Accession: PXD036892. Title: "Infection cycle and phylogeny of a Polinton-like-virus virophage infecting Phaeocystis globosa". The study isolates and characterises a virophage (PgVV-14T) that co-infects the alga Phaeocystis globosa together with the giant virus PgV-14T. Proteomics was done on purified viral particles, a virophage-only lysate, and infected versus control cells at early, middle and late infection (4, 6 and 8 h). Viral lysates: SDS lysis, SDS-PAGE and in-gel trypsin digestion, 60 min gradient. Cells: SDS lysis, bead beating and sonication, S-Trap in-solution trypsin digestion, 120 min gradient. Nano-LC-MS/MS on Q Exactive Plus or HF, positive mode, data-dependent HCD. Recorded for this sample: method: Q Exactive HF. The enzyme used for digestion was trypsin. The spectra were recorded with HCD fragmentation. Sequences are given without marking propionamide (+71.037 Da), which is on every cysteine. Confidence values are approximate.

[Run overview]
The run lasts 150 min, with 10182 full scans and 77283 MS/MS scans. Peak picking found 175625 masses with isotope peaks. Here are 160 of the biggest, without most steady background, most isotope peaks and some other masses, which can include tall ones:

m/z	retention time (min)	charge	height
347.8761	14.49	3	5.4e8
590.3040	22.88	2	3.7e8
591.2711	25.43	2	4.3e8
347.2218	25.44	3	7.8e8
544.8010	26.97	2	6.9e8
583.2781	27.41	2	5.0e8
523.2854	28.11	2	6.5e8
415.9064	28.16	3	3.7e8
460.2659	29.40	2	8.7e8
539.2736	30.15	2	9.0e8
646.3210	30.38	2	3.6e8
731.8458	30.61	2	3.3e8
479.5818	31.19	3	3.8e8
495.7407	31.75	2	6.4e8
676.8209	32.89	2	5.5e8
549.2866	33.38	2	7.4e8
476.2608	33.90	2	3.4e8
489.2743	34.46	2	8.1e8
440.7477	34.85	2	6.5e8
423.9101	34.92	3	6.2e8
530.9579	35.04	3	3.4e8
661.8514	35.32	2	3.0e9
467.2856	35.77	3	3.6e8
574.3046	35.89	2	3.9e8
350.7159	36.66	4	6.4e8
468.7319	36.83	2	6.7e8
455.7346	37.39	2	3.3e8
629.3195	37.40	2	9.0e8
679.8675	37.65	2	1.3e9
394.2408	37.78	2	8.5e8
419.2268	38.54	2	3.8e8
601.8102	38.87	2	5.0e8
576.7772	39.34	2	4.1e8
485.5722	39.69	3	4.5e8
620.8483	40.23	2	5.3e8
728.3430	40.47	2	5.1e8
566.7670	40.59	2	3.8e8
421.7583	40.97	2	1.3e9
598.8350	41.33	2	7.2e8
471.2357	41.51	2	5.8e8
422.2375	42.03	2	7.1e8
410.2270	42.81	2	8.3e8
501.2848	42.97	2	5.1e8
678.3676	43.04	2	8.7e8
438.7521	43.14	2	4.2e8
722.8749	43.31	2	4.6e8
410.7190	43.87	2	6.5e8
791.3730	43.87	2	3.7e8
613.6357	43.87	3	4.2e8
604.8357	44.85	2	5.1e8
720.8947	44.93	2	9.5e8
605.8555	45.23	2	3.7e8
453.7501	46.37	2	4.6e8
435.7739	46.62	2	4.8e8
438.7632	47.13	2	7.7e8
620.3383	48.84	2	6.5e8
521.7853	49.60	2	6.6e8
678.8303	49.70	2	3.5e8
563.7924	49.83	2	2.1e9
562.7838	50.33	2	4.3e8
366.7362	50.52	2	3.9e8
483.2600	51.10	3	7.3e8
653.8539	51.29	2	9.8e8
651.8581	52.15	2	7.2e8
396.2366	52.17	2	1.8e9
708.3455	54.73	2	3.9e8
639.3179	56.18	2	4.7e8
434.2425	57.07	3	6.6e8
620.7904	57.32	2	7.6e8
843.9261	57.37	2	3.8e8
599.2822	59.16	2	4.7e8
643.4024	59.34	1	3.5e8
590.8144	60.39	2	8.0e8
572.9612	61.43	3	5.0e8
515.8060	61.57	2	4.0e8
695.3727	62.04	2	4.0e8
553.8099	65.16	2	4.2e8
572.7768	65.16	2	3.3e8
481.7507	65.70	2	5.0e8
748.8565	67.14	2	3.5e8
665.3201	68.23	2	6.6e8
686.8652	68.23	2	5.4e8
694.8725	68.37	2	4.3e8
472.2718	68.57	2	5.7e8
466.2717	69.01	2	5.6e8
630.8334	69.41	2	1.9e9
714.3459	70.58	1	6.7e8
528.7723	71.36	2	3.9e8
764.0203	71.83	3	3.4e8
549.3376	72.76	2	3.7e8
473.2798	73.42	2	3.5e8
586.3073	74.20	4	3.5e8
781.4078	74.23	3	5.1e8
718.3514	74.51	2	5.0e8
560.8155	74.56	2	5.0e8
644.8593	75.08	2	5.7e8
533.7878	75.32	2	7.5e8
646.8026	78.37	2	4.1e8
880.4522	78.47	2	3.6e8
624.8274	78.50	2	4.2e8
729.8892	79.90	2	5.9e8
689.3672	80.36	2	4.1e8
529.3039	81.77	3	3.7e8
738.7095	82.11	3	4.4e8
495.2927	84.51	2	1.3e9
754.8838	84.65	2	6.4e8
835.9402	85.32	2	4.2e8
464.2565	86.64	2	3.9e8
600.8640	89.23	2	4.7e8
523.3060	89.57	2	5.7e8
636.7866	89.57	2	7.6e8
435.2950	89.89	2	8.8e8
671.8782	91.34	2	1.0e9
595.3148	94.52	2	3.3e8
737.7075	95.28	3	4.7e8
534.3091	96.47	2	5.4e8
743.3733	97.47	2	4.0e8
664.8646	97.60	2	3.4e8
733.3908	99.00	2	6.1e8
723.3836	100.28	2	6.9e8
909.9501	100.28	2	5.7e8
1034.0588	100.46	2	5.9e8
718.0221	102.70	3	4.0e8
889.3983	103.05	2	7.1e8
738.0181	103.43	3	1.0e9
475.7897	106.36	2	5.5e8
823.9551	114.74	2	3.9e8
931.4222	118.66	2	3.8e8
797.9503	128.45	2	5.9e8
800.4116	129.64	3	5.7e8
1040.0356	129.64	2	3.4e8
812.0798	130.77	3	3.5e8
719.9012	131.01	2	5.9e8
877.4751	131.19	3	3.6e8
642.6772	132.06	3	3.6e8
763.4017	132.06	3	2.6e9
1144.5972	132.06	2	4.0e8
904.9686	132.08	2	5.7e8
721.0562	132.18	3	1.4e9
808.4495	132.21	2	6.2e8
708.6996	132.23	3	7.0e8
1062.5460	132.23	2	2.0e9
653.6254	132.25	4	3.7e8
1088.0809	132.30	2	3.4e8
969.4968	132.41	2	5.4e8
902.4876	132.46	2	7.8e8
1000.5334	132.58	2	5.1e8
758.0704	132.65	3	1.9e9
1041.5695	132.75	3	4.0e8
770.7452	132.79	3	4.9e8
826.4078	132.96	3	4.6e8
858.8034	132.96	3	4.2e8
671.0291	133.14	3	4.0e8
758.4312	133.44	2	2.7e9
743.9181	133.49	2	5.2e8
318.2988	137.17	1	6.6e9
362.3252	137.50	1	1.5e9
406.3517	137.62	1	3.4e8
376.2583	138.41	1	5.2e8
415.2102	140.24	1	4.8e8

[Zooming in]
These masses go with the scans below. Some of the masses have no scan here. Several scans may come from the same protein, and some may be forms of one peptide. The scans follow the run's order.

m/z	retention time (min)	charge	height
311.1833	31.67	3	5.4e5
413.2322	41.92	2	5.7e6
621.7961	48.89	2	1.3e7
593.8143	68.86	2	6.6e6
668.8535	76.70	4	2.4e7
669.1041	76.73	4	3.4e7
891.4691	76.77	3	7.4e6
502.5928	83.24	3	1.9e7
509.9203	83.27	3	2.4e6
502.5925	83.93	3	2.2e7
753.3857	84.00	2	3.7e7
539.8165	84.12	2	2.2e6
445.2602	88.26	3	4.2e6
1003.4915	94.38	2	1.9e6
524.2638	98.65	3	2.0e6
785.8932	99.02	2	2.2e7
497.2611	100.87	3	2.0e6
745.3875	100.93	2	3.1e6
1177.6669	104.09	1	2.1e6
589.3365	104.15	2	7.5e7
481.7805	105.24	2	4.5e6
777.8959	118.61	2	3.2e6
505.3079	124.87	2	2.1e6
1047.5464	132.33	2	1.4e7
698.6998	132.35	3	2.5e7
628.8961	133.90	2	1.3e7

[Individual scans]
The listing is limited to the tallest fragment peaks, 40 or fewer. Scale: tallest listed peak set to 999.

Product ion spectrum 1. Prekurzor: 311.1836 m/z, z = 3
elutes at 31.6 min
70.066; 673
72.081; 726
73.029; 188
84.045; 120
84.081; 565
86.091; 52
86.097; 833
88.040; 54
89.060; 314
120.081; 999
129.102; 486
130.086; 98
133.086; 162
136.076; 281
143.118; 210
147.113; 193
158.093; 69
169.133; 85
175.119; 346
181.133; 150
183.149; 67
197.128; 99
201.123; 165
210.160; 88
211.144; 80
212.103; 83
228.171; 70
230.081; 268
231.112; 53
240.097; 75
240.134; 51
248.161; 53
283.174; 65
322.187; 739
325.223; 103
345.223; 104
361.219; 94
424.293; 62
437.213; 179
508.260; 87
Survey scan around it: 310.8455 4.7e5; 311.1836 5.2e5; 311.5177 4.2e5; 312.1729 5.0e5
Best match: KVPVADFR 99%
From: Coatomer subunit gamma (PANT1444_LOCUS10845, A0A7S0ENX7, Phaeocystis antarctica)
Annotation:
70.066 → P immonium
72.081 → V immonium
84.081 → K-NH3 immonium
88.040 → D immonium
120.081 → F immonium
158.093 → y1-NH3
169.133 → internal-VP-CO
175.119 → y1
197.128 → internal-VP
210.160 → b2-H2O
211.144 → b2-NH3
228.171 → b2
322.187 → y2
325.223 → b3
424.293 → b4
437.213 → y3

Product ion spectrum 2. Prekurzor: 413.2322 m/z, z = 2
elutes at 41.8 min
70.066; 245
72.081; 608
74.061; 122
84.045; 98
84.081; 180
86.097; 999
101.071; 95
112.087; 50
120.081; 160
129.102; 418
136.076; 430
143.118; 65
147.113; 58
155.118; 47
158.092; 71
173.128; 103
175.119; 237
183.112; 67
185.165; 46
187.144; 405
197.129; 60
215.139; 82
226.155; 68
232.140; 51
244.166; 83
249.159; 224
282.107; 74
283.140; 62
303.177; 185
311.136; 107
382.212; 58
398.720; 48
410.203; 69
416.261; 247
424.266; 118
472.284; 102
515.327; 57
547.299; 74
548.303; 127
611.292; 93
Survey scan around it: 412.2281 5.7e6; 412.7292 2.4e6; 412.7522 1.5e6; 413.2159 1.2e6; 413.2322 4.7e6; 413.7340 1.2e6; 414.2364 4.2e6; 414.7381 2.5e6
Best match: [-17.0265]-QAAGVLQR 95%
From: EF-hand domain-containing protein (PANT1444_LOCUS11810, A0A7S0HK96, Phaeocystis antarctica)
Annotation:
72.081 → V immonium
84.045 → a1
86.097 → L/I immonium
101.071 → Q immonium
112.087 → R-NH3 immonium
158.092 → y1-NH3
175.119 → y1
283.140 → a4
303.177 → y2
311.136 → b4
410.203 → b5
416.261 → y3
515.327 → y4

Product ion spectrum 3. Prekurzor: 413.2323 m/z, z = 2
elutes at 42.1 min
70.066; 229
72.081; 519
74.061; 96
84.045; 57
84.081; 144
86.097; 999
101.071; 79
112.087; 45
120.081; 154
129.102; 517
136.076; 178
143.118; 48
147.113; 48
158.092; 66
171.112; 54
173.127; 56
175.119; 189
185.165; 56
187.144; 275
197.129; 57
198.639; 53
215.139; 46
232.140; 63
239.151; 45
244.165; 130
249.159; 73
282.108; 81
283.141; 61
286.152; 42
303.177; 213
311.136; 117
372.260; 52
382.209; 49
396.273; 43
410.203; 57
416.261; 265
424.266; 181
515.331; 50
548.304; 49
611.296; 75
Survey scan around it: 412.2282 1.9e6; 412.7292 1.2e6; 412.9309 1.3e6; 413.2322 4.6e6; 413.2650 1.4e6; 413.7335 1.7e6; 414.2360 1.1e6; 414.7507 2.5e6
Same precursor as scan 2 and at about the same time. Recurring here: that scan's b4, b5, y1, y2, y3 and y4.
Best match: [-17.0265]-QAAGVLQR 99%
From: EF-hand domain-containing protein (PANT1444_LOCUS11810, A0A7S0HK96, Phaeocystis antarctica)
Annotation:
72.081 → V immonium
84.045 → a1
86.097 → L/I immonium
101.071 → Q immonium
112.087 → R-NH3 immonium
158.092 → y1-NH3
175.119 → y1
283.141 → a4
286.152 → y2-NH3
303.177 → y2
311.136 → b4
382.209 → a5
410.203 → b5
416.261 → y3
515.331 → y4

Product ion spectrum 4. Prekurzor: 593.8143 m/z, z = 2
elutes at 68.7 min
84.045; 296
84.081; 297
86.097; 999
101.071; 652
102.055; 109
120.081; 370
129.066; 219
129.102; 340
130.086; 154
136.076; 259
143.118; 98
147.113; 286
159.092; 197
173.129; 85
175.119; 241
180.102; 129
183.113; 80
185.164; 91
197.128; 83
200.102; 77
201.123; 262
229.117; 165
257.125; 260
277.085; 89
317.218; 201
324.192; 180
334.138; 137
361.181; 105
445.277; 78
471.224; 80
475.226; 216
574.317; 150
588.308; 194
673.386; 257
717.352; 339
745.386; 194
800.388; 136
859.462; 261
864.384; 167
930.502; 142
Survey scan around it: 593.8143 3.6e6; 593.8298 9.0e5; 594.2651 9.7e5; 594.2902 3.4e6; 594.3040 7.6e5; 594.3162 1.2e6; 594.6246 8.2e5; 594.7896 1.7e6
Best match: GAQAWVEQAVK 99%
From: Uncharacterized protein (PANT1444_LOCUS16778, A0A7S0F3G1, Phaeocystis antarctica)
Annotation:
84.045 → E-H2O immonium
84.081 → K-NH3 immonium
101.071 → a2
102.055 → E immonium
129.066 → b2
129.102 → y1-H2O
130.086 → y1-NH3
147.113 → y1
159.092 → W immonium
257.125 → b3
317.218 → y3
445.277 → y4
574.317 → y5
673.386 → y6
859.462 → y7
930.502 → y8

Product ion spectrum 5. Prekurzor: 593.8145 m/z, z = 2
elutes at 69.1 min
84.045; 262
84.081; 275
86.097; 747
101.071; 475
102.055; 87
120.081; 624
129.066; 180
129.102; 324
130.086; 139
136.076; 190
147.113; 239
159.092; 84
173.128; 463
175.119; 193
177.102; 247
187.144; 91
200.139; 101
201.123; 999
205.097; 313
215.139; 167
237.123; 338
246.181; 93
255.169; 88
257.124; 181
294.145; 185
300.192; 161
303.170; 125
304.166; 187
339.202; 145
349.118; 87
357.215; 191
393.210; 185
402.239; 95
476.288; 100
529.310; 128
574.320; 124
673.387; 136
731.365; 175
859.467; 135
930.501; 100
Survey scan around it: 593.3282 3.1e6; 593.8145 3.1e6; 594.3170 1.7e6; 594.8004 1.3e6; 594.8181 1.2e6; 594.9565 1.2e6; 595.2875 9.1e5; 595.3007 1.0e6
The same precursor as scan 4 and at about the same time. Shared peaks include that scan's b2, b3, y1, y5, y6, y7 and y8.
Best match: GAQAWVEQAVK 99%
From: Uncharacterized protein (PANT1444_LOCUS16778, A0A7S0F3G1, Phaeocystis antarctica)
Annotation:
84.045 → E-H2O immonium
84.081 → K-NH3 immonium
101.071 → a2
102.055 → E immonium
129.066 → b2
129.102 → y1-H2O
130.086 → y1-NH3
147.113 → y1
159.092 → W immonium
246.181 → y2
257.124 → b3
300.192 → y3-NH3
574.320 → y5
673.387 → y6
859.467 → y7
930.501 → y8

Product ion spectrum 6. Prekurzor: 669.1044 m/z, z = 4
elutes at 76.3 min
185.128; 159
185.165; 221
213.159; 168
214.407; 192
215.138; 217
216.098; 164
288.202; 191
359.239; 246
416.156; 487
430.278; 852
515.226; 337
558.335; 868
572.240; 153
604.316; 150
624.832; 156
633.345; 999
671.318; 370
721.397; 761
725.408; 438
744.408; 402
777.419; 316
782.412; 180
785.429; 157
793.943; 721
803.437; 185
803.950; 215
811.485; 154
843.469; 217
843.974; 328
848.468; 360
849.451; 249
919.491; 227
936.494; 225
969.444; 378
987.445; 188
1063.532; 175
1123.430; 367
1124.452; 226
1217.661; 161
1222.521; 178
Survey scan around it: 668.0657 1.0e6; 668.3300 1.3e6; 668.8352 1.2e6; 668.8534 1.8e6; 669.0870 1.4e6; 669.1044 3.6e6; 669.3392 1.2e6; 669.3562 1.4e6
Best match: YDHVGVGTGTVVNRPAISQYQAAIR at M+1 99%
From: Geranylgeranyl diphosphate reductase, chloroplastic (PCOR1465_LOCUS345, A0A7S1MZ63, Phaeocystis cordata)
Annotation:
185.128 → internal-AI
216.098 → internal-SQ
288.202 → y2
359.239 → y3
416.156 → b3
430.278 → y4
515.226 → b4
558.335 → y5
572.240 → b5
671.318 → b6
721.397 → y6
744.408 → y13^2
785.429 → y14-NH3^2
793.943 → y14^2
843.469 → y15^2
843.974 → y15^2 isotope
849.451 → y7
936.494 → y8
969.444 → b10-H2O
987.445 → b10
1217.661 → y11

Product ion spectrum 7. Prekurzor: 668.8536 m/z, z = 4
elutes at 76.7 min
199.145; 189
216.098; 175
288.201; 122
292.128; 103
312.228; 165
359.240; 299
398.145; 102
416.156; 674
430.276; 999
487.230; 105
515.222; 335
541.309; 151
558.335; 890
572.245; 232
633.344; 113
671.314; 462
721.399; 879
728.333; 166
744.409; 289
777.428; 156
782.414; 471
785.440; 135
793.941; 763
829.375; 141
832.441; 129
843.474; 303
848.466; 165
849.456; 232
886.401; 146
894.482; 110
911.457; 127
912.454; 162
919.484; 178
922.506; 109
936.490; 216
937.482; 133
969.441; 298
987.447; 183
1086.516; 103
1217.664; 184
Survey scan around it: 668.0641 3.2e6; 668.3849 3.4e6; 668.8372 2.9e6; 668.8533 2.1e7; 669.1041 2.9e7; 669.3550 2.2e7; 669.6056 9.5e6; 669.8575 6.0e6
Best match: YDHVGVGTGTVVNRPAISQYQAAIR 99%
From: Geranylgeranyl diphosphate reductase, chloroplastic (PCOR1465_LOCUS345, A0A7S1MZ63, Phaeocystis cordata)
Annotation:
199.145 → internal-VV
216.098 → internal-SQ
288.201 → y2
292.128 → internal-QY
359.240 → y3
398.145 → b3-H2O
416.156 → b3
430.276 → y4
487.230 → a4
515.222 → b4
541.309 → y5-NH3
558.335 → y5
572.245 → b5
671.314 → b6
721.399 → y6
728.333 → b7
744.409 → y13^2
793.941 → y14^2
829.375 → b8
843.474 → y15^2
849.456 → y7
886.401 → b9
922.506 → y17^2
936.490 → y8
969.441 → b10-H2O
987.447 → b10
1086.516 → b11
1217.664 → y11

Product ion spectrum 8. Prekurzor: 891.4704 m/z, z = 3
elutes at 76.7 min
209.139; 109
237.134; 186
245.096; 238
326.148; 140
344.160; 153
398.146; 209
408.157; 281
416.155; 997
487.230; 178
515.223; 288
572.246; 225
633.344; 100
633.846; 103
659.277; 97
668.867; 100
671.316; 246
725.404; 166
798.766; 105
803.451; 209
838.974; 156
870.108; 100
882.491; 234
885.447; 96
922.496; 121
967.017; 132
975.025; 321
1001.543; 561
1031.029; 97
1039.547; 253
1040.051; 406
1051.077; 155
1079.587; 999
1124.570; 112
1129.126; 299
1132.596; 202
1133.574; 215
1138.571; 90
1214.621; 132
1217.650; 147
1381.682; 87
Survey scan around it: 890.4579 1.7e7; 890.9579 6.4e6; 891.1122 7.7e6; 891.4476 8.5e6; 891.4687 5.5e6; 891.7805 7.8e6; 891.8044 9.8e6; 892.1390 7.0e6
Same neutral mass as scan 7, in a different charge state and at about the same time. Recurring here: scan 7's b3, b4, b5, b6 and y11.
Best match: YDHVGVGTGTVVNRPAISQYQAAIR 90%
From: Geranylgeranyl diphosphate reductase, chloroplastic (PCOR1465_LOCUS345, A0A7S1MZ63, Phaeocystis cordata)
Annotation:
209.139 → internal-HV-CO
237.134 → internal-HV
398.146 → b3-H2O
416.155 → b3
487.230 → a4
515.223 → b4
572.246 → b5
671.316 → b6
798.766 → y23^3
1001.543 → y19^2
1051.077 → y20^2
1079.587 → y21^2
1129.126 → y22^2
1217.650 → y11

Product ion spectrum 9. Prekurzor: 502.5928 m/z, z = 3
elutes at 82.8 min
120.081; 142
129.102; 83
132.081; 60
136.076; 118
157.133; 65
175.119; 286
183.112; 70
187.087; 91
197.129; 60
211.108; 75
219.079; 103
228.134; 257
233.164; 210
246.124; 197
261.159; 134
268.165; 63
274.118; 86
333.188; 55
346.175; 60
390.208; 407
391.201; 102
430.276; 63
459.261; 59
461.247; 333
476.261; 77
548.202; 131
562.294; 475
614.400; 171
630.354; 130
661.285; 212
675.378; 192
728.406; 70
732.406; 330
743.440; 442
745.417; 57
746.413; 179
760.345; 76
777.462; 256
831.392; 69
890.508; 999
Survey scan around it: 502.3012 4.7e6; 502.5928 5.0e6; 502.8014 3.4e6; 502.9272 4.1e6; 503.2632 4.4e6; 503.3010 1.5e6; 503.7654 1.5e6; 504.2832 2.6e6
Best match: M[+15.9949]AAEEIVALTAGGTR 99%
From: Geranylgeranyl diphosphate reductase, chloroplastic (PCOR1465_LOCUS345, A0A7S1MZ63, Phaeocystis cordata)
Annotation:
175.119 → y1
219.079 → b2
333.188 → y3
390.208 → y4
461.247 → y5
548.202 → b5
562.294 → y6
661.285 → b6
675.378 → y7
728.406 → y8-H2O
746.413 → y8
831.392 → b8

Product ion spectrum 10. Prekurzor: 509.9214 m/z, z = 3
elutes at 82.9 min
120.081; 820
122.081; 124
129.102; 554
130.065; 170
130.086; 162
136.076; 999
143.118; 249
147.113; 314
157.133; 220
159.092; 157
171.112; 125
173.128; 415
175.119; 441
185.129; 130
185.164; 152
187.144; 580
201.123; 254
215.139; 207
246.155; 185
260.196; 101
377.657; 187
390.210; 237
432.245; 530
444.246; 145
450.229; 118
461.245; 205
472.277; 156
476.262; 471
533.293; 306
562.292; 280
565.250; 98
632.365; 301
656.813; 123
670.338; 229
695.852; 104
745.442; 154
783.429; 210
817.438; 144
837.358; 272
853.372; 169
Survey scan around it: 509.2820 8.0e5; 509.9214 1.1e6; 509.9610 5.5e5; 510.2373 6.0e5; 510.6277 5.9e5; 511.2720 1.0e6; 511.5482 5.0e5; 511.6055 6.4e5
Best match: M[+15.9949]AAEEIVALTAGGTR + a sodium ion in place of a proton (+21.982 Da) (site open) 40%
From: Geranylgeranyl diphosphate reductase, chloroplastic (PCOR1465_LOCUS345, A0A7S1MZ63, Phaeocystis cordata), if the peptide is right
Annotation:
175.119 → y1
390.210 → y4
461.245 → y5
562.292 → y6
853.372 → b8

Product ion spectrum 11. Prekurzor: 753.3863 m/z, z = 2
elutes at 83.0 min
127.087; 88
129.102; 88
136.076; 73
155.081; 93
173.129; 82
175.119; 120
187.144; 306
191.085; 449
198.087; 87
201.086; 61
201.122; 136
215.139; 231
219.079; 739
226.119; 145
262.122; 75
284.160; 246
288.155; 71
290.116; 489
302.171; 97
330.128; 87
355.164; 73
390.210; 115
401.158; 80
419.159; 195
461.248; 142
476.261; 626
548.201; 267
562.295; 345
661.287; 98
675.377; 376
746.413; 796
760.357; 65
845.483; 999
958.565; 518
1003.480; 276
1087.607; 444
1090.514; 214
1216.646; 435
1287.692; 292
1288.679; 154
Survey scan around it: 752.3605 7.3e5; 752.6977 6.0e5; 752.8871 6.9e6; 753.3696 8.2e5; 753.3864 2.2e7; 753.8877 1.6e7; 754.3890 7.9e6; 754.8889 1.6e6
The same neutral mass as scan 9, in a different charge state and at about the same time. Recurring here: that scan's b5, b6, y1, y4, y5, y6, y7 and y8.
Best match: M[+15.9949]AAEEIVALTAGGTR 99%
From: Geranylgeranyl diphosphate reductase, chloroplastic (PCOR1465_LOCUS345, A0A7S1MZ63, Phaeocystis cordata)
Annotation:
155.081 → b2-CH4SO
175.119 → y1
187.144 → internal-LT-CO
191.085 → a2
201.086 → internal-AE
215.139 → internal-LT
219.079 → b2
226.119 → b3-CH4SO
262.122 → a3
290.116 → b3
330.128 → internal-AEE
355.164 → b4-CH4SO
390.210 → y4
419.159 → b4
461.248 → y5
548.201 → b5
562.295 → y6
661.287 → b6
675.377 → y7
746.413 → y8
760.357 → b7
845.483 → y9
958.565 → y10
1087.607 → y11
1216.646 → y12
1287.692 → y13

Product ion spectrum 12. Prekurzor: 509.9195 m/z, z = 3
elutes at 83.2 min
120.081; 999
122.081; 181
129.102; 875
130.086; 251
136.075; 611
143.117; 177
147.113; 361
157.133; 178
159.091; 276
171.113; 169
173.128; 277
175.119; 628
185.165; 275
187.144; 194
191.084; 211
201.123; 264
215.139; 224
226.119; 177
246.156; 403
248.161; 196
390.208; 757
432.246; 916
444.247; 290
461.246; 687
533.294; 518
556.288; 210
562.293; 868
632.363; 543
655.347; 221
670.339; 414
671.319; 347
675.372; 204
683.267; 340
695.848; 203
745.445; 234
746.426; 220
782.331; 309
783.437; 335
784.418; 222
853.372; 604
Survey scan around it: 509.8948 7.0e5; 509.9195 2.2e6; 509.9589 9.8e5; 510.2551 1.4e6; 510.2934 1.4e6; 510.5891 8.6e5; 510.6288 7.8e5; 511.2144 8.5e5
Relative to scan 11, the neutral mass is about 21.98 Da heavier. Shared peaks include scan 11's y1, y4, y5, y6 and y7. Shifted by that mass: that scan's b6 to 683.267, b7 to 782.331.
Best match: M[+15.9949]AAEEIVALTAGGTR + a sodium ion in place of a proton (+21.982 Da) (site open) 90%
From: Geranylgeranyl diphosphate reductase, chloroplastic (PCOR1465_LOCUS345, A0A7S1MZ63, Phaeocystis cordata)
Annotation:
175.119 → y1
191.084 → a2
226.119 → b3-CH4SO
390.208 → y4
461.246 → y5
562.293 → y6
675.372 → y7
683.267 → b6
782.331 → b7
853.372 → b8

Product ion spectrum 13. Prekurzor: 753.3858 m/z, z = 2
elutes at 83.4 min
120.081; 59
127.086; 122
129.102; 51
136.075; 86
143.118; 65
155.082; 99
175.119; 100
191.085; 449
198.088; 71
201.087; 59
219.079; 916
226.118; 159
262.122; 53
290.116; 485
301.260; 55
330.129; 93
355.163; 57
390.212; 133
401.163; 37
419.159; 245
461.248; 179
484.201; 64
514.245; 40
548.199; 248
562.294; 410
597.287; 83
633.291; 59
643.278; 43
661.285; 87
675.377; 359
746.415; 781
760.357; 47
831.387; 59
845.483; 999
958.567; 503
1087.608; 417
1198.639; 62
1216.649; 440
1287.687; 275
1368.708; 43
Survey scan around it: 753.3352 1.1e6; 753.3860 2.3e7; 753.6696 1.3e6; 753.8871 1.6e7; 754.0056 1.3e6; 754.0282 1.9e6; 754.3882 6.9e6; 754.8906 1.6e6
The same neutral mass as scan 9, in a different charge state. The peaks in common include that scan's b6, b8, y1, y4, y5, y6, y7 and y8.
Best match: M[+15.9949]AAEEIVALTAGGTR 99%
From: Geranylgeranyl diphosphate reductase, chloroplastic (PCOR1465_LOCUS345, A0A7S1MZ63, Phaeocystis cordata)
Annotation:
155.082 → b2-CH4SO
175.119 → y1
191.085 → a2
201.087 → internal-AE
219.079 → b2
226.118 → b3-CH4SO
262.122 → a3
290.116 → b3
330.129 → internal-AEE
355.163 → b4-CH4SO
390.212 → y4
401.163 → internal-AAEE
419.159 → b4
461.248 → y5
484.201 → b5-CH4SO
548.199 → b5
562.294 → y6
597.287 → b6-CH4SO
633.291 → a6
643.278 → b6-H2O
661.285 → b6
675.377 → y7
746.415 → y8
760.357 → b7
831.387 → b8
845.483 → y9
958.567 → y10
1087.608 → y11
1198.639 → y12-H2O
1216.649 → y12
1287.687 → y13

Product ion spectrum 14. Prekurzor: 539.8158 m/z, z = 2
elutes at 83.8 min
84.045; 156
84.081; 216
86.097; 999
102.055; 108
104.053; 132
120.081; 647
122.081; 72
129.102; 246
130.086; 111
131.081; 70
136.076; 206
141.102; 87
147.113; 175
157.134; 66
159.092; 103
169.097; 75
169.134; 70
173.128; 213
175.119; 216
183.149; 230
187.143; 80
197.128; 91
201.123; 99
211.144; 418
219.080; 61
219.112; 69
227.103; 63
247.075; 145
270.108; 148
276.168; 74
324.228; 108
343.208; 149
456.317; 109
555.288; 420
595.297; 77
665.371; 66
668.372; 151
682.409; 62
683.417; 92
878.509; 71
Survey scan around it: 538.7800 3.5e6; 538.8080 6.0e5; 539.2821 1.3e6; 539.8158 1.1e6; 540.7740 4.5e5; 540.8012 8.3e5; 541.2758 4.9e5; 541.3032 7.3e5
Best match: SLPLLPDAPR 99%
From: Phospholipid-transporting ATPase (PANT1444_LOCUS5267, A0A7S0E9K8, Phaeocystis antarctica)
Annotation:
86.097 → L/I immonium
173.128 → a2
175.119 → y1
201.123 → b2
324.228 → internal-LPL
343.208 → y3
555.288 → y5
668.372 → y6
878.509 → y8

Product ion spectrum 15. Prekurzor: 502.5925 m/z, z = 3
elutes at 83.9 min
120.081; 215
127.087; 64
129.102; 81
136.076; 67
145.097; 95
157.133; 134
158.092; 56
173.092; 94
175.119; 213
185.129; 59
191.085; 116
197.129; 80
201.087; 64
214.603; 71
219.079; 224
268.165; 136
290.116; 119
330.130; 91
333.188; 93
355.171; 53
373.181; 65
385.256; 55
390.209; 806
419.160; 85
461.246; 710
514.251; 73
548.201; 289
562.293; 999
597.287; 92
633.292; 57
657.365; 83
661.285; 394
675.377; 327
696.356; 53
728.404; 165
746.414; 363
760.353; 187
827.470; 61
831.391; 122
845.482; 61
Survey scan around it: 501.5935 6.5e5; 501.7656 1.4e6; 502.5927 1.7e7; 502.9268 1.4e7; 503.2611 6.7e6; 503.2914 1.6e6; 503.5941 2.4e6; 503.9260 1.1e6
The same precursor as scan 9. Shared peaks include that scan's b8, y1, y3, y4, y5, y6, y7 and y8.
Best match: M[+15.9949]AAEEIVALTAGGTR 99%
From: Geranylgeranyl diphosphate reductase, chloroplastic (PCOR1465_LOCUS345, A0A7S1MZ63, Phaeocystis cordata)
Annotation:
145.097 → internal-TA-CO
157.133 → internal-AL-CO
158.092 → y1-NH3
173.092 → internal-TA
175.119 → y1
185.129 → internal-AL
191.085 → a2
201.087 → internal-AE
219.079 → b2
290.116 → b3
330.130 → internal-AEE
333.188 → y3
373.181 → y4-NH3
390.209 → y4
419.160 → b4
461.246 → y5
548.201 → b5
562.293 → y6
597.287 → b6-CH4SO
633.292 → a6
657.365 → y7-H2O
661.285 → b6
675.377 → y7
696.356 → b7-CH4SO
728.404 → y8-H2O
746.414 → y8
760.353 → b7
827.470 → y9-H2O
831.391 → b8
845.482 → y9

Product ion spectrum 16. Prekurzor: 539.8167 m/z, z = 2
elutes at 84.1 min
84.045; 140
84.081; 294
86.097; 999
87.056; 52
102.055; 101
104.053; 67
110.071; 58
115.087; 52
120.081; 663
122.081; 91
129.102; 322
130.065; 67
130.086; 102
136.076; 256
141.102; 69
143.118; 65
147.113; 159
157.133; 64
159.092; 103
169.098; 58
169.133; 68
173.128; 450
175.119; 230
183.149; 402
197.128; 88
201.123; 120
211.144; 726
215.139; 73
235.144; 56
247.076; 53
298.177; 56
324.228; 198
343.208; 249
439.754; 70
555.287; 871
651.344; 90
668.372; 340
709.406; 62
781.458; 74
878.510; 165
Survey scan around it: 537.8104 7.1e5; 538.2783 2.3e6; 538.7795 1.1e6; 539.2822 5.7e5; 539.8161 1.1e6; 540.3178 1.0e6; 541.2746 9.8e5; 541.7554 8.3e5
Same precursor as scan 14 and at about the same time. The peaks in common include that scan's b2, y1, y3, y5, y6 and y8.
Best match: SLPLLPDAPR 99%
From: Phospholipid-transporting ATPase (PANT1444_LOCUS5267, A0A7S0E9K8, Phaeocystis antarctica)
Annotation:
86.097 → L/I immonium
141.102 → internal-AP-CO
169.098 → internal-AP
173.128 → a2
175.119 → y1
183.149 → internal-LP-CO
201.123 → b2
211.144 → internal-LP
298.177 → b3
324.228 → internal-LPL
343.208 → y3
439.754 → y8^2
555.287 → y5
651.344 → y6-NH3
668.372 → y6
781.458 → y7
878.510 → y8

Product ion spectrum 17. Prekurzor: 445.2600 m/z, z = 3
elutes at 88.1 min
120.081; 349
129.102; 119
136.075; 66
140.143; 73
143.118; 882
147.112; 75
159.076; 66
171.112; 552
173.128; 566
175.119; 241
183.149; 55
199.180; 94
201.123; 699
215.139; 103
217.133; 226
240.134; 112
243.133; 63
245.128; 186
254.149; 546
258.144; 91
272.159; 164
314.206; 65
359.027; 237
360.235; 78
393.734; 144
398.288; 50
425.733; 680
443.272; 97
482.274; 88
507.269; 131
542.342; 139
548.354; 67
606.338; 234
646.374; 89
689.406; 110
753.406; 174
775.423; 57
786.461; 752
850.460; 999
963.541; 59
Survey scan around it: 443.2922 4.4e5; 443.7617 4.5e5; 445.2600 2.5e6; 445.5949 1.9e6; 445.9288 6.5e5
Best match: VASLLPFVM[+15.9949]GKR 99%
From: Ribosomal protein S18 (rps18, G9FI51, Phaeocystis antarctica)
Annotation:
120.081 → F immonium
143.118 → a2
159.076 → internal-AS
171.112 → b2
173.128 → internal-SL-CO
175.119 → y1
201.123 → internal-SL
217.133 → internal-PF-CO
240.134 → b3-H2O
245.128 → internal-PF
254.149 → internal-ASL-H2O
258.144 → b3
272.159 → internal-ASL
314.206 → internal-SLL
360.235 → y3
393.734 → y7-CH4SO^2
425.733 → y7^2
443.272 → y4-CH4SO
482.274 → y8^2
507.269 → y4
542.342 → y5-CH4SO
606.338 → y5
689.406 → y6-CH4SO
753.406 → y6
786.461 → y7-CH4SO
850.460 → y7
963.541 → y8

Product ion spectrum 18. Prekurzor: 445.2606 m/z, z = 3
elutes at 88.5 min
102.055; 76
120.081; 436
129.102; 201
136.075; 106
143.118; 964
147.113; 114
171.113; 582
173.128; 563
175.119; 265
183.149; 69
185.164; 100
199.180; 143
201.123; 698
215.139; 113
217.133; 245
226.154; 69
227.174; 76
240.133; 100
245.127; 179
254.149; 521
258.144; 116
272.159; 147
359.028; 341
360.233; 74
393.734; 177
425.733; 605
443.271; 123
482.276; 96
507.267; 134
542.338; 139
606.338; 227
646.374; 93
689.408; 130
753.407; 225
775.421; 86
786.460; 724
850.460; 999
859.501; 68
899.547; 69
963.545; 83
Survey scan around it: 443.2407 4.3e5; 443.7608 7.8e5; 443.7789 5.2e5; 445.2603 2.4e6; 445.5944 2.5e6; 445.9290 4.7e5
Same precursor as scan 17 and at about the same time. Recurring here: that scan's y3, y4, y5, y6, y7, y7^2, y8 and y8^2.
Best match: VASLLPFVM[+15.9949]GKR 99%
From: Ribosomal protein S18 (rps18, G9FI51, Phaeocystis antarctica)
Annotation:
120.081 → F immonium
143.118 → a2
171.113 → b2
173.128 → internal-SL-CO
175.119 → y1
199.180 → internal-LL-CO
201.123 → internal-SL
217.133 → internal-PF-CO
227.174 → internal-LL
240.133 → b3-H2O
245.127 → internal-PF
254.149 → internal-ASL-H2O
258.144 → b3
272.159 → internal-ASL
360.233 → y3
393.734 → y7-CH4SO^2
425.733 → y7^2
443.271 → y4-CH4SO
482.276 → y8^2
507.267 → y4
542.338 → y5-CH4SO
606.338 → y5
689.408 → y6-CH4SO
753.407 → y6
786.460 → y7-CH4SO
850.460 → y7
899.547 → y8-CH4SO
963.545 → y8

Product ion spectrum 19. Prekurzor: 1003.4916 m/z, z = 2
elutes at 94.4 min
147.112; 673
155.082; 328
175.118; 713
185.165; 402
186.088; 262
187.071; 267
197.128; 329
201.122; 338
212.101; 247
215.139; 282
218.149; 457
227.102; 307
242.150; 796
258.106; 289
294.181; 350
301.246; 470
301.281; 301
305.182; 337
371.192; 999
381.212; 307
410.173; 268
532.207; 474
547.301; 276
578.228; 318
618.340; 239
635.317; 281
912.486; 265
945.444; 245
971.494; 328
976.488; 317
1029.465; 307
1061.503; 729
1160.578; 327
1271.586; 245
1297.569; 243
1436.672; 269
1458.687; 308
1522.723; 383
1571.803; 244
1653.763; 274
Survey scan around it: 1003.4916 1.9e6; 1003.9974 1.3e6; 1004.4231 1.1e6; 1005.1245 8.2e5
Best match: IQELSM[+15.9949]QVEDAQAELSAK 99%
From: Leucine zipper transcription factor-like protein 1 (PANT1444_LOCUS13618, A0A7S0HMQ1, Phaeocystis antarctica)
Annotation:
147.112 → y1
201.122 → y2-NH3
218.149 → y2
242.150 → b2
305.182 → y3
371.192 → b3
547.301 → y5
618.340 → y6
971.494 → precursor-CH4SO^2
1061.503 → y10
1160.578 → y11
1522.723 → y14

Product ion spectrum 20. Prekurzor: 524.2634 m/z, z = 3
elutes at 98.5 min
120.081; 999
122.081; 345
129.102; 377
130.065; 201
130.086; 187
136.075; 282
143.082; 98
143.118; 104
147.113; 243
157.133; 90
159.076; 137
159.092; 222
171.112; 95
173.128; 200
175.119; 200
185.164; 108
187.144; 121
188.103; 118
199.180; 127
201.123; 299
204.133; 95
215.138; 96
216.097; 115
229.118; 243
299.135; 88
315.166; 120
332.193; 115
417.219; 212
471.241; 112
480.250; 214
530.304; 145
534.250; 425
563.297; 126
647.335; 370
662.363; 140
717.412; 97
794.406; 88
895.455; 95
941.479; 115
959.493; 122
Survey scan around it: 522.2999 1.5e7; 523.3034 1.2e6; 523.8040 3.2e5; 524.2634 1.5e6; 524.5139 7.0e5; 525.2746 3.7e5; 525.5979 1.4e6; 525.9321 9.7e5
Best match: NTTVLM[+15.9949]TFISDQGK 99%
From: Ribosomal protein S18 (rps18, G9FI51, Phaeocystis antarctica)
Annotation:
120.081 → F immonium
129.102 → y1-H2O
130.086 → y1-NH3
147.113 → y1
188.103 → a2
204.133 → y2
216.097 → b2
299.135 → b3-H2O
315.166 → y3-NH3
332.193 → y3
534.250 → y5
647.335 → y6
794.406 → y7
895.455 → y8

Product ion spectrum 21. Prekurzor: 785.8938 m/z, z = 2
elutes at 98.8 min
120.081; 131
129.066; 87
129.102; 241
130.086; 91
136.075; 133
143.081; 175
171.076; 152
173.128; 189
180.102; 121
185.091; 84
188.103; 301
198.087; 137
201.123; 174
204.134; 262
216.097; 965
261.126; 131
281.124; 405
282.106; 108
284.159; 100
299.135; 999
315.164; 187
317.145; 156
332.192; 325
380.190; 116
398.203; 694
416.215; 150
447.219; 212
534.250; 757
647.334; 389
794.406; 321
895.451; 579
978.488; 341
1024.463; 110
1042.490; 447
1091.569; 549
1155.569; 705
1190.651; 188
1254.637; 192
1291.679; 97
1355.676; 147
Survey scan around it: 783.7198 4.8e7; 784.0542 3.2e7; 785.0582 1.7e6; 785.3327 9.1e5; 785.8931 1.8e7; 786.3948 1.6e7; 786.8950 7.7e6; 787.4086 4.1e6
Same neutral mass as scan 20, at another charge and at about the same time. The peaks in common include scan 20's b2, y2, y3, y5, y6, y7 and y8.
Best match: NTTVLM[+15.9949]TFISDQGK 99%
From: Ribosomal protein S18 (rps18, G9FI51, Phaeocystis antarctica)
Annotation:
120.081 → F immonium
129.102 → y1-H2O
130.086 → y1-NH3
173.128 → internal-TV-CO
188.103 → a2
198.087 → b2-H2O
201.123 → internal-TV
204.134 → y2
216.097 → b2
261.126 → internal-LM[+15.9949]
299.135 → b3-H2O
315.164 → y3-NH3
317.145 → b3
332.192 → y3
398.203 → b4-H2O
416.215 → b4
447.219 → y4
534.250 → y5
647.334 → y6
794.406 → y7
895.451 → y8
978.488 → y9-CH4SO
1042.490 → y9
1091.569 → y10-CH4SO
1155.569 → y10
1254.637 → y11
1291.679 → y12-CH4SO
1355.676 → y12

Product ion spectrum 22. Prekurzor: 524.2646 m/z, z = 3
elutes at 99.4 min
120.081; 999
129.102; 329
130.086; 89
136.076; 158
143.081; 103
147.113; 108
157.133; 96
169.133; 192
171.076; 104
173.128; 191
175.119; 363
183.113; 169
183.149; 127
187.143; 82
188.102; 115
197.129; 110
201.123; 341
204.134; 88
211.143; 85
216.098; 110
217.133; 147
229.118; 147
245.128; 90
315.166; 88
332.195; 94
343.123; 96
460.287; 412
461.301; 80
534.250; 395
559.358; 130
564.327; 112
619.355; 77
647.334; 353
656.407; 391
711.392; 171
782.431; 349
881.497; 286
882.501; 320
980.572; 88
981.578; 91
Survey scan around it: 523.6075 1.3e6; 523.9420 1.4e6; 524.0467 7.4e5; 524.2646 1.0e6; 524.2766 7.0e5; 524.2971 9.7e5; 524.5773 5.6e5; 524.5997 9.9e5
The same neutral mass as scan 21, at another charge. Recurring here: scan 21's b2, y2, y3, y5 and y6.
Best match: NTTVLM[+15.9949]TFISDQGK 90%
From: Ribosomal protein S18 (rps18, G9FI51, Phaeocystis antarctica)
Annotation:
120.081 → F immonium
129.102 → y1-H2O
130.086 → y1-NH3
147.113 → y1
188.102 → a2
204.134 → y2
216.098 → b2
315.166 → y3-NH3
332.195 → y3
534.250 → y5
647.334 → y6

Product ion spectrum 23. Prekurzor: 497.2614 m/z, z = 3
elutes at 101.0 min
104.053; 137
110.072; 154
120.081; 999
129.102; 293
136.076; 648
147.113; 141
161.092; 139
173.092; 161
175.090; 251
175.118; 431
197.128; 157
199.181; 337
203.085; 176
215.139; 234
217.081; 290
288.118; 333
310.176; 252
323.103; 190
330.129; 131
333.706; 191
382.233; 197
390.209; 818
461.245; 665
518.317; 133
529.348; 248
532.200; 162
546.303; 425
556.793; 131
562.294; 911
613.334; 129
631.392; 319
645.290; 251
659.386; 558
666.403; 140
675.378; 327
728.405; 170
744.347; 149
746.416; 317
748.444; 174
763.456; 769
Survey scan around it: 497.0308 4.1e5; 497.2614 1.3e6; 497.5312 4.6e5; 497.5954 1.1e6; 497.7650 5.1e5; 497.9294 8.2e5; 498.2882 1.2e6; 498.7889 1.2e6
Relative to scan 15, the neutral mass is about 15.99 Da lighter. The peaks in common include that scan's y1, y4, y5, y6, y7 and y8. Moved by the same mass: scan 15's b2 to 203.085, b5 to 532.200, b6 to 645.290.
Best match: MAAEEIVALTAGGTR 99%
From: Geranylgeranyl diphosphate reductase, chloroplastic (PCOR1465_LOCUS345, A0A7S1MZ63, Phaeocystis cordata)
Annotation:
104.053 → M immonium
175.090 → a2
175.118 → y1
203.085 → b2
330.129 → internal-AEE
390.209 → y4
461.245 → y5
532.200 → b5
562.294 → y6
645.290 → b6
675.378 → y7
728.405 → y8-H2O
746.416 → y8

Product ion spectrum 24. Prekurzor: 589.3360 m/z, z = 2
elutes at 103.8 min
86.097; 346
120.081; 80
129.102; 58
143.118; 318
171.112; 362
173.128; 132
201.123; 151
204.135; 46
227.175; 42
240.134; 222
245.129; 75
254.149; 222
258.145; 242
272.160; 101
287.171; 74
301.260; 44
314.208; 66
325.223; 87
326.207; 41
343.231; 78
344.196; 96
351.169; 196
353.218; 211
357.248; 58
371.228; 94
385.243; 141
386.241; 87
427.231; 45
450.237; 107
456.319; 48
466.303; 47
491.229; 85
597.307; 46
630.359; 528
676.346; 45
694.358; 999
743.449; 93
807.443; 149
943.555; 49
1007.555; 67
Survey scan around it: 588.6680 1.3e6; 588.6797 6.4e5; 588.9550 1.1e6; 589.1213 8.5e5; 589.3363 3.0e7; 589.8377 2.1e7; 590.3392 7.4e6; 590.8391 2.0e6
Compared with scan 17, the neutral mass is about 156.10 Da lighter. The peaks in common include scan 17's b2 and b3. Moved by the same mass: scan 17's y3 to 204.135 (y2 here), y4 to 351.169 (y3 here), y5 to 450.237 (y4 here), y6 to 597.307 (y5 here), y7 to 694.358 (y6 here).
Best match: VASLLPFVM[+15.9949]GK 99%
From: Ribosomal protein S18 (rps18, G9FI51, Phaeocystis antarctica)
Annotation:
86.097 → L/I immonium
120.081 → F immonium
129.102 → y1-H2O
143.118 → a2
171.112 → b2
173.128 → internal-SL-CO
201.123 → internal-SL
204.135 → y2
227.175 → internal-LL
240.134 → b3-H2O
245.129 → internal-PF
254.149 → internal-ASL-H2O
258.145 → b3
272.160 → internal-ASL
287.171 → y3-CH4SO
314.208 → internal-SLL
343.231 → a4
344.196 → internal-PFV
351.169 → y3
353.218 → b4-H2O
371.228 → b4
385.243 → internal-ASLL
386.241 → y4-CH4SO
450.237 → y4
466.303 → b5-H2O
491.229 → internal-PFVM[+15.9949]
597.307 → y5
630.359 → y6-CH4SO
694.358 → y6
743.449 → y7-CH4SO
807.443 → y7
943.555 → y9-CH4SO
1007.555 → y9

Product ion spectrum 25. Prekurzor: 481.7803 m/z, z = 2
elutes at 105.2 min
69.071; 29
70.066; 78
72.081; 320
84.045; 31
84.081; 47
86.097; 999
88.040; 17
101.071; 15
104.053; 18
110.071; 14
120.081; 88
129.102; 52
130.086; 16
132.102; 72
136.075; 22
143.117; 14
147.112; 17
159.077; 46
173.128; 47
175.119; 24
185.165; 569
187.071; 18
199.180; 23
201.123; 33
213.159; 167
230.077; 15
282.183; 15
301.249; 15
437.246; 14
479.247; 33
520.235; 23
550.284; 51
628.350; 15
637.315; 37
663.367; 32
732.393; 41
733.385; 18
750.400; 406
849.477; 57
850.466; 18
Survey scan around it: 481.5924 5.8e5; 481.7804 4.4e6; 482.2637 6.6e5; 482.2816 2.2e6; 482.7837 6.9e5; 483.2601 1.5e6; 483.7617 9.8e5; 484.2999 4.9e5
Best match: LVSHLHTR 75%
From: Protein kinase domain-containing protein (PANT1444_LOCUS2802, A0A7S0E329, Phaeocystis antarctica), if the peptide is right
Annotation:
72.081 → V immonium
86.097 → L/I immonium
110.071 → H immonium
175.119 → y1
185.165 → a2
213.159 → b2
282.183 → b3-H2O
437.246 → b4
663.367 → y5
732.393 → y6-H2O
750.400 → y6
849.477 → y7

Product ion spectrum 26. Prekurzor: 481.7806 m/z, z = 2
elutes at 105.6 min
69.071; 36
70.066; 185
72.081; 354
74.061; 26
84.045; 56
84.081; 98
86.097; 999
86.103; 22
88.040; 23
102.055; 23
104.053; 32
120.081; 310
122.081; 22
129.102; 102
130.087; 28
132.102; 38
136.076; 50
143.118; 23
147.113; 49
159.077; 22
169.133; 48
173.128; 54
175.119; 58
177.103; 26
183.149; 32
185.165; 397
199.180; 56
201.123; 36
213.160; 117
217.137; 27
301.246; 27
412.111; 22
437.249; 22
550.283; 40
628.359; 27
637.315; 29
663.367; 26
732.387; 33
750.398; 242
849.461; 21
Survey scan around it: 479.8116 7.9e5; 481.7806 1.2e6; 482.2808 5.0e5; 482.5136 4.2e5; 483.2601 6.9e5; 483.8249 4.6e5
Best match: LVSHLHTR 75%
From: Protein kinase domain-containing protein (PANT1444_LOCUS2802, A0A7S0E329, Phaeocystis antarctica), if the peptide is right
Annotation:
72.081 → V immonium
74.061 → T immonium
86.097 → L/I immonium
175.119 → y1
185.165 → a2
213.160 → b2
437.249 → b4
663.367 → y5
732.387 → y6-H2O
750.398 → y6
849.461 → y7

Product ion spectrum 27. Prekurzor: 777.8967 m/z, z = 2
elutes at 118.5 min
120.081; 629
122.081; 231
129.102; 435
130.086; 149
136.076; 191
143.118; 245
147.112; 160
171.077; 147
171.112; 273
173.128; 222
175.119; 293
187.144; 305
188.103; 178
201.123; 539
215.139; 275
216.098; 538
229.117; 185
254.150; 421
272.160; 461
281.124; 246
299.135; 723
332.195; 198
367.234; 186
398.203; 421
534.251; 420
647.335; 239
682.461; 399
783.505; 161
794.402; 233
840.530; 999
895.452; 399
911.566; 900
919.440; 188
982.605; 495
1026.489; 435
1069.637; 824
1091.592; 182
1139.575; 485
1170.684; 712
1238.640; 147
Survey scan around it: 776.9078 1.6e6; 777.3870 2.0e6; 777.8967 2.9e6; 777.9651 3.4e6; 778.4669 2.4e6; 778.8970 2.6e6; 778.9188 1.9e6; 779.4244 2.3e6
Against scan 20, the neutral mass is about 15.99 Da lighter. Recurring here: that scan's b2, y1, y3, y5, y6, y7 and y8.
Best match: NTTVLMTFISDQGK 99%
From: Ribosomal protein S18 (rps18, G9FI51, Phaeocystis antarctica)
Annotation:
120.081 → F immonium
129.102 → y1-H2O
130.086 → y1-NH3
147.112 → y1
188.103 → a2
216.098 → b2
299.135 → b3-H2O
332.195 → y3
398.203 → b4-H2O
534.251 → y5
647.335 → y6
794.402 → y7
895.452 → y8
1026.489 → y9
1139.575 → y10
1238.640 → y11
Probable second peptide in the scan: AVTLTSAAGTPLAILR (2+), giving b2 171.112, y1 175.119, b3 272.160, y6 682.461, y7 783.505, y8 840.530, y9 911.566, y10 982.605, y11 1069.637, y12 1170.684

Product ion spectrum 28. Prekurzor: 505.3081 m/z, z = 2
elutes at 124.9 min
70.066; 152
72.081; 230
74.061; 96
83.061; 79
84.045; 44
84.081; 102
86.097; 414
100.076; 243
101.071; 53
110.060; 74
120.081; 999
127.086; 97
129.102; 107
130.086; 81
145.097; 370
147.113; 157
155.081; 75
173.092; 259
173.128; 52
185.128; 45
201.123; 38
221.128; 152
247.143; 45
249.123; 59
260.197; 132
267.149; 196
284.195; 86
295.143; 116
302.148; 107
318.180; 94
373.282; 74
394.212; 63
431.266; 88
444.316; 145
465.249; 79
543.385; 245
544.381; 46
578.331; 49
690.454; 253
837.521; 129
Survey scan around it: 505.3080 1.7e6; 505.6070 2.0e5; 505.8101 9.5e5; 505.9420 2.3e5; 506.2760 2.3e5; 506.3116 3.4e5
Best match: ATFFVALLK 99%
From: Coatomer subunit gamma (PANT1444_LOCUS10845, A0A7S0ENX7, Phaeocystis antarctica)
Annotation:
72.081 → V immonium
74.061 → T immonium
84.081 → K-NH3 immonium
86.097 → L/I immonium
120.081 → F immonium
129.102 → y1-H2O
130.086 → y1-NH3
145.097 → a2
147.113 → y1
155.081 → b2-H2O
173.092 → b2
185.128 → internal-AL
221.128 → internal-TF-CO
247.143 → internal-FV
249.123 → internal-TF
260.197 → y2
267.149 → internal-FF-CO
284.195 → internal-VAL
295.143 → internal-FF
302.148 → b3-H2O
318.180 → internal-FVA
373.282 → y3
394.212 → internal-FFV
431.266 → internal-FVAL
444.316 → y4
465.249 → internal-FFVA
543.385 → y5
690.454 → y6
837.521 → y7

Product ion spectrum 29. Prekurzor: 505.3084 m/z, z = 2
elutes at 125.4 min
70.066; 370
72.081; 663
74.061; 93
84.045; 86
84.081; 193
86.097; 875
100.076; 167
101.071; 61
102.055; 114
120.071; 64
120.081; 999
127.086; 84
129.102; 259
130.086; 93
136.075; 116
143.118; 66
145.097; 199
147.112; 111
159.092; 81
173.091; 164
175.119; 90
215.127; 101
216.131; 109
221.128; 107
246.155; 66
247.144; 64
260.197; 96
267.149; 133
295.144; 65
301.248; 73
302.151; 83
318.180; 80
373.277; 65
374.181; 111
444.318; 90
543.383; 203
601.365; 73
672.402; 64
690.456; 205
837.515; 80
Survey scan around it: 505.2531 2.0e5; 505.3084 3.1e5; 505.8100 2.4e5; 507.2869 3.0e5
Same precursor as scan 28 and at about the same time. The peaks in common include that scan's b2, y1, y2, y3, y4, y5, y6 and y7.
Best match: ATFFVALLK 99%
From: Coatomer subunit gamma (PANT1444_LOCUS10845, A0A7S0ENX7, Phaeocystis antarctica)
Annotation:
72.081 → V immonium
74.061 → T immonium
84.081 → K-NH3 immonium
86.097 → L/I immonium
120.081 → F immonium
129.102 → y1-H2O
130.086 → y1-NH3
145.097 → a2
147.112 → y1
173.091 → b2
247.144 → internal-FV
260.197 → y2
267.149 → internal-FF-CO
295.144 → internal-FF
302.151 → b3-H2O
318.180 → internal-FVA
373.277 → y3
444.318 → y4
543.383 → y5
690.456 → y6
837.515 → y7

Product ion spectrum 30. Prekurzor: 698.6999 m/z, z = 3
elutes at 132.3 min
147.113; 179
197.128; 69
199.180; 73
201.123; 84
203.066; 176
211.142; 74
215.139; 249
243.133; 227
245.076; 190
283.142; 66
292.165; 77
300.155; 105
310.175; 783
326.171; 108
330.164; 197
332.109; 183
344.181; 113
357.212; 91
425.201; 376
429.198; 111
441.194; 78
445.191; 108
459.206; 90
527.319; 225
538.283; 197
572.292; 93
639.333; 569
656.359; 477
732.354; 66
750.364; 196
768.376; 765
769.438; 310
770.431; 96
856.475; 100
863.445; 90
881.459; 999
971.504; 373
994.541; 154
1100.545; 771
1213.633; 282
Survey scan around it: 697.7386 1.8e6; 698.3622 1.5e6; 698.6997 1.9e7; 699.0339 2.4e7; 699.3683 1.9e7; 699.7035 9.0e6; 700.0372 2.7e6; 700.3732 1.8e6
Best match: KVEGLEISDEILETLDYK 99%
From: Ribosomal protein S18 (rps18, G9FI51, Phaeocystis antarctica)
Annotation:
147.113 → y1
197.128 → internal-TL-H2O
201.123 → internal-IS
203.066 → internal-SD
211.142 → b2-NH3
215.139 → internal-TL
243.133 → internal-LE
245.076 → internal-DE
292.165 → y2-H2O
300.155 → internal-EGL
310.175 → y2
326.171 → internal-LET-H2O
330.164 → internal-EIS
332.109 → internal-SDE
344.181 → internal-LET
357.212 → b3
425.201 → y3
429.198 → internal-EGLE
445.191 → internal-EISD
459.206 → internal-ETLD
527.319 → b5
538.283 → y4
639.333 → y5
656.359 → b6
750.364 → y6-H2O
768.376 → y6
769.438 → b7
856.475 → b8
863.445 → y7-H2O
881.459 → y7
971.504 → b9
994.541 → y8
1100.545 → b10
1213.633 → b11

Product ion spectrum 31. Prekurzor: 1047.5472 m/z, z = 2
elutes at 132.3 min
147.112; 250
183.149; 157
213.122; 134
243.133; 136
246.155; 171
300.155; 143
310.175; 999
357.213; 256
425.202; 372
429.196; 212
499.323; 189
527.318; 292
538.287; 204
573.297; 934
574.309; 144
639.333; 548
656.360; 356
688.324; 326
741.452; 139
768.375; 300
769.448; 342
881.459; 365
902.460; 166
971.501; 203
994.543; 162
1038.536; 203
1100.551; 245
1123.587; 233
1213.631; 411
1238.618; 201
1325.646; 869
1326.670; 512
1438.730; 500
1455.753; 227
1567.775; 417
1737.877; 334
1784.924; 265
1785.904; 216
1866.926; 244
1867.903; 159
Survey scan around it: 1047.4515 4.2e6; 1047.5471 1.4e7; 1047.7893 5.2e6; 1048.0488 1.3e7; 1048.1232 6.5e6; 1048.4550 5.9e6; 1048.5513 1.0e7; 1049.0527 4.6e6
Same neutral mass as scan 30, in a different charge state and at about the same time. Shared peaks include scan 30's y1, y2, y3, y4, y5, y6, y7 and y8.
Best match: KVEGLEISDEILETLDYK 99%
From: Ribosomal protein S18 (rps18, G9FI51, Phaeocystis antarctica)
Annotation:
147.112 → y1
243.133 → internal-LE
300.155 → internal-EGL
310.175 → y2
357.213 → b3
425.202 → y3
429.196 → internal-EGLE
499.323 → a5
527.318 → b5
538.287 → y4
639.333 → y5
656.360 → b6
741.452 → a7
768.375 → y6
769.448 → b7
881.459 → y7
971.501 → b9
994.543 → y8
1038.536 → precursor-H2O^2
1100.551 → b10
1123.587 → y9
1213.631 → b11
1238.618 → y10
1325.646 → y11
1438.730 → y12
1455.753 → b13
1567.775 → y13
1737.877 → y15
1784.924 → b16
1866.926 → y16

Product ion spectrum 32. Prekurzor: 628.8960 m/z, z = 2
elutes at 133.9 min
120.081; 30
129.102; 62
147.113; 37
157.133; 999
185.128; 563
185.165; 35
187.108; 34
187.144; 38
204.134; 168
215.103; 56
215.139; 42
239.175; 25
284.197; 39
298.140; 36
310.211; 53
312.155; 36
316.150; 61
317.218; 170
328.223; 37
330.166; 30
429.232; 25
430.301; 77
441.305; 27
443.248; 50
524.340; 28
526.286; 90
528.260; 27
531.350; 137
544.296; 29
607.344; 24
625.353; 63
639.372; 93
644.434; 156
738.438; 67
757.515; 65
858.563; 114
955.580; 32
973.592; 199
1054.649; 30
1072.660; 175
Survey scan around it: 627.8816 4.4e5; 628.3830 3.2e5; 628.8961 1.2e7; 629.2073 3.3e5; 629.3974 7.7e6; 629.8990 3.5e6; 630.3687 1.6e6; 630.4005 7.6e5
Best match: AIVDTLLTIIGK 99%
From: Coatomer subunit gamma (PANT1444_LOCUS10845, A0A7S0ENX7, Phaeocystis antarctica)
Annotation:
129.102 → y1-H2O
147.113 → y1
157.133 → a2
185.128 → b2
187.108 → y2-NH3
187.144 → internal-TL-CO
204.134 → y2
215.103 → internal-VD
215.139 → internal-TL
284.197 → b3
298.140 → internal-VDT-H2O
310.211 → internal-TLL-H2O
312.155 → internal-DTL-H2O
316.150 → internal-VDT
317.218 → y3
328.223 → internal-TLL
330.166 → internal-DTL
429.232 → internal-IVDT
430.301 → y4
441.305 → internal-LLTI
443.248 → internal-DTLL
531.350 → y5
644.434 → y6
757.515 → y7
858.563 → y8
955.580 → y9-H2O
973.592 → y9
1054.649 → y10-H2O
1072.660 → y10

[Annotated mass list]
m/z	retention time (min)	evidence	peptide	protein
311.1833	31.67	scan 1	KVPVADFR	Coatomer subunit gamma (A0A7S0ENX7)
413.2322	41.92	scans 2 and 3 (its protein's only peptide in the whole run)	[-17.0265]-QAAGVLQR	EF-hand domain-containing protein (A0A7S0HK96) (rests on one peptide)
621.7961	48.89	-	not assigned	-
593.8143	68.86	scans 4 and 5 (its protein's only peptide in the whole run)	GAQAWVEQAVK	Uncharacterized protein (A0A7S0F3G1) (rests on one peptide)
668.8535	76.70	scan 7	YDHVGVGTGTVVNRPAISQYQAAIR	Geranylgeranyl diphosphate reductase, chloroplastic (A0A7S1MZ63)
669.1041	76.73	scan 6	YDHVGVGTGTVVNRPAISQYQAAIR at M+1	Geranylgeranyl diphosphate reductase, chloroplastic (A0A7S1MZ63)
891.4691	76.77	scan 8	YDHVGVGTGTVVNRPAISQYQAAIR	Geranylgeranyl diphosphate reductase, chloroplastic (A0A7S1MZ63)
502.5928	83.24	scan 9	M[+15.9949]AAEEIVALTAGGTR	Geranylgeranyl diphosphate reductase, chloroplastic (A0A7S1MZ63)
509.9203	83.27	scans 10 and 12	M[+15.9949]AAEEIVALTAGGTR, carrying a sodium ion in place of a proton (+21.982 Da) at an undetermined site	Geranylgeranyl diphosphate reductase, chloroplastic (A0A7S1MZ63)
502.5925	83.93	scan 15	M[+15.9949]AAEEIVALTAGGTR	Geranylgeranyl diphosphate reductase, chloroplastic (A0A7S1MZ63)
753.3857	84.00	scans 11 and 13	M[+15.9949]AAEEIVALTAGGTR	Geranylgeranyl diphosphate reductase, chloroplastic (A0A7S1MZ63)
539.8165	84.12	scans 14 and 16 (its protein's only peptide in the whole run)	SLPLLPDAPR	Phospholipid-transporting ATPase (A0A7S0E9K8) (rests on one peptide)
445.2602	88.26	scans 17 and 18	VASLLPFVM[+15.9949]GKR	rps18
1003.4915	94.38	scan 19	IQELSM[+15.9949]QVEDAQAELSAK	Leucine zipper transcription factor-like protein 1 (A0A7S0HMQ1)
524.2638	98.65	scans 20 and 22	NTTVLM[+15.9949]TFISDQGK	rps18
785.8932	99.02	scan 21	NTTVLM[+15.9949]TFISDQGK	rps18
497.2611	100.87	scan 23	MAAEEIVALTAGGTR	Geranylgeranyl diphosphate reductase, chloroplastic (A0A7S1MZ63)
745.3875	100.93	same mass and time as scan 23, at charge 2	MAAEEIVALTAGGTR	Geranylgeranyl diphosphate reductase, chloroplastic (A0A7S1MZ63)
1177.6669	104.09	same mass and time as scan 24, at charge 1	VASLLPFVM[+15.9949]GK	rps18
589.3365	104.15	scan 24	VASLLPFVM[+15.9949]GK	rps18
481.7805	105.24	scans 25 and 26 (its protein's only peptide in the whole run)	LVSHLHTR (uncertain)	Protein kinase domain-containing protein (A0A7S0E329), if the peptide is right (rests on one peptide)
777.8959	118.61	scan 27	NTTVLMTFISDQGK	rps18
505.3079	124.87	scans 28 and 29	ATFFVALLK	Coatomer subunit gamma (A0A7S0ENX7)
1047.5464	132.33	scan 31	KVEGLEISDEILETLDYK	rps18
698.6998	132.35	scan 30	KVEGLEISDEILETLDYK	rps18
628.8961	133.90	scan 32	AIVDTLLTIIGK	Coatomer subunit gamma (A0A7S0ENX7)

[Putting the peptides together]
- Scans 1, 28, 29 and 32: 3 peptides of Coatomer subunit gamma (PANT1444_LOCUS10845, A0A7S0ENX7, Phaeocystis antarctica). These scans cover residues 446-457, 558-566 and 813-820 of its 921 residues.
- Scans 6, 7, 8, 9, 11, 12, 13, 15 and 23: 2 peptides of Geranylgeranyl diphosphate reductase, chloroplastic (PCOR1465_LOCUS345, A0A7S1MZ63, Phaeocystis cordata). These scans cover residues 256-280 and 341-355 of its 359 residues. Scan 10 may belong here too.
- Scans 17, 18, 20, 21, 22, 24, 27, 30 and 31: 4 peptides of Ribosomal protein S18 (rps18, G9FI51, Phaeocystis antarctica). These scans cover residues 7-38 and 64-75 of its 75 residues.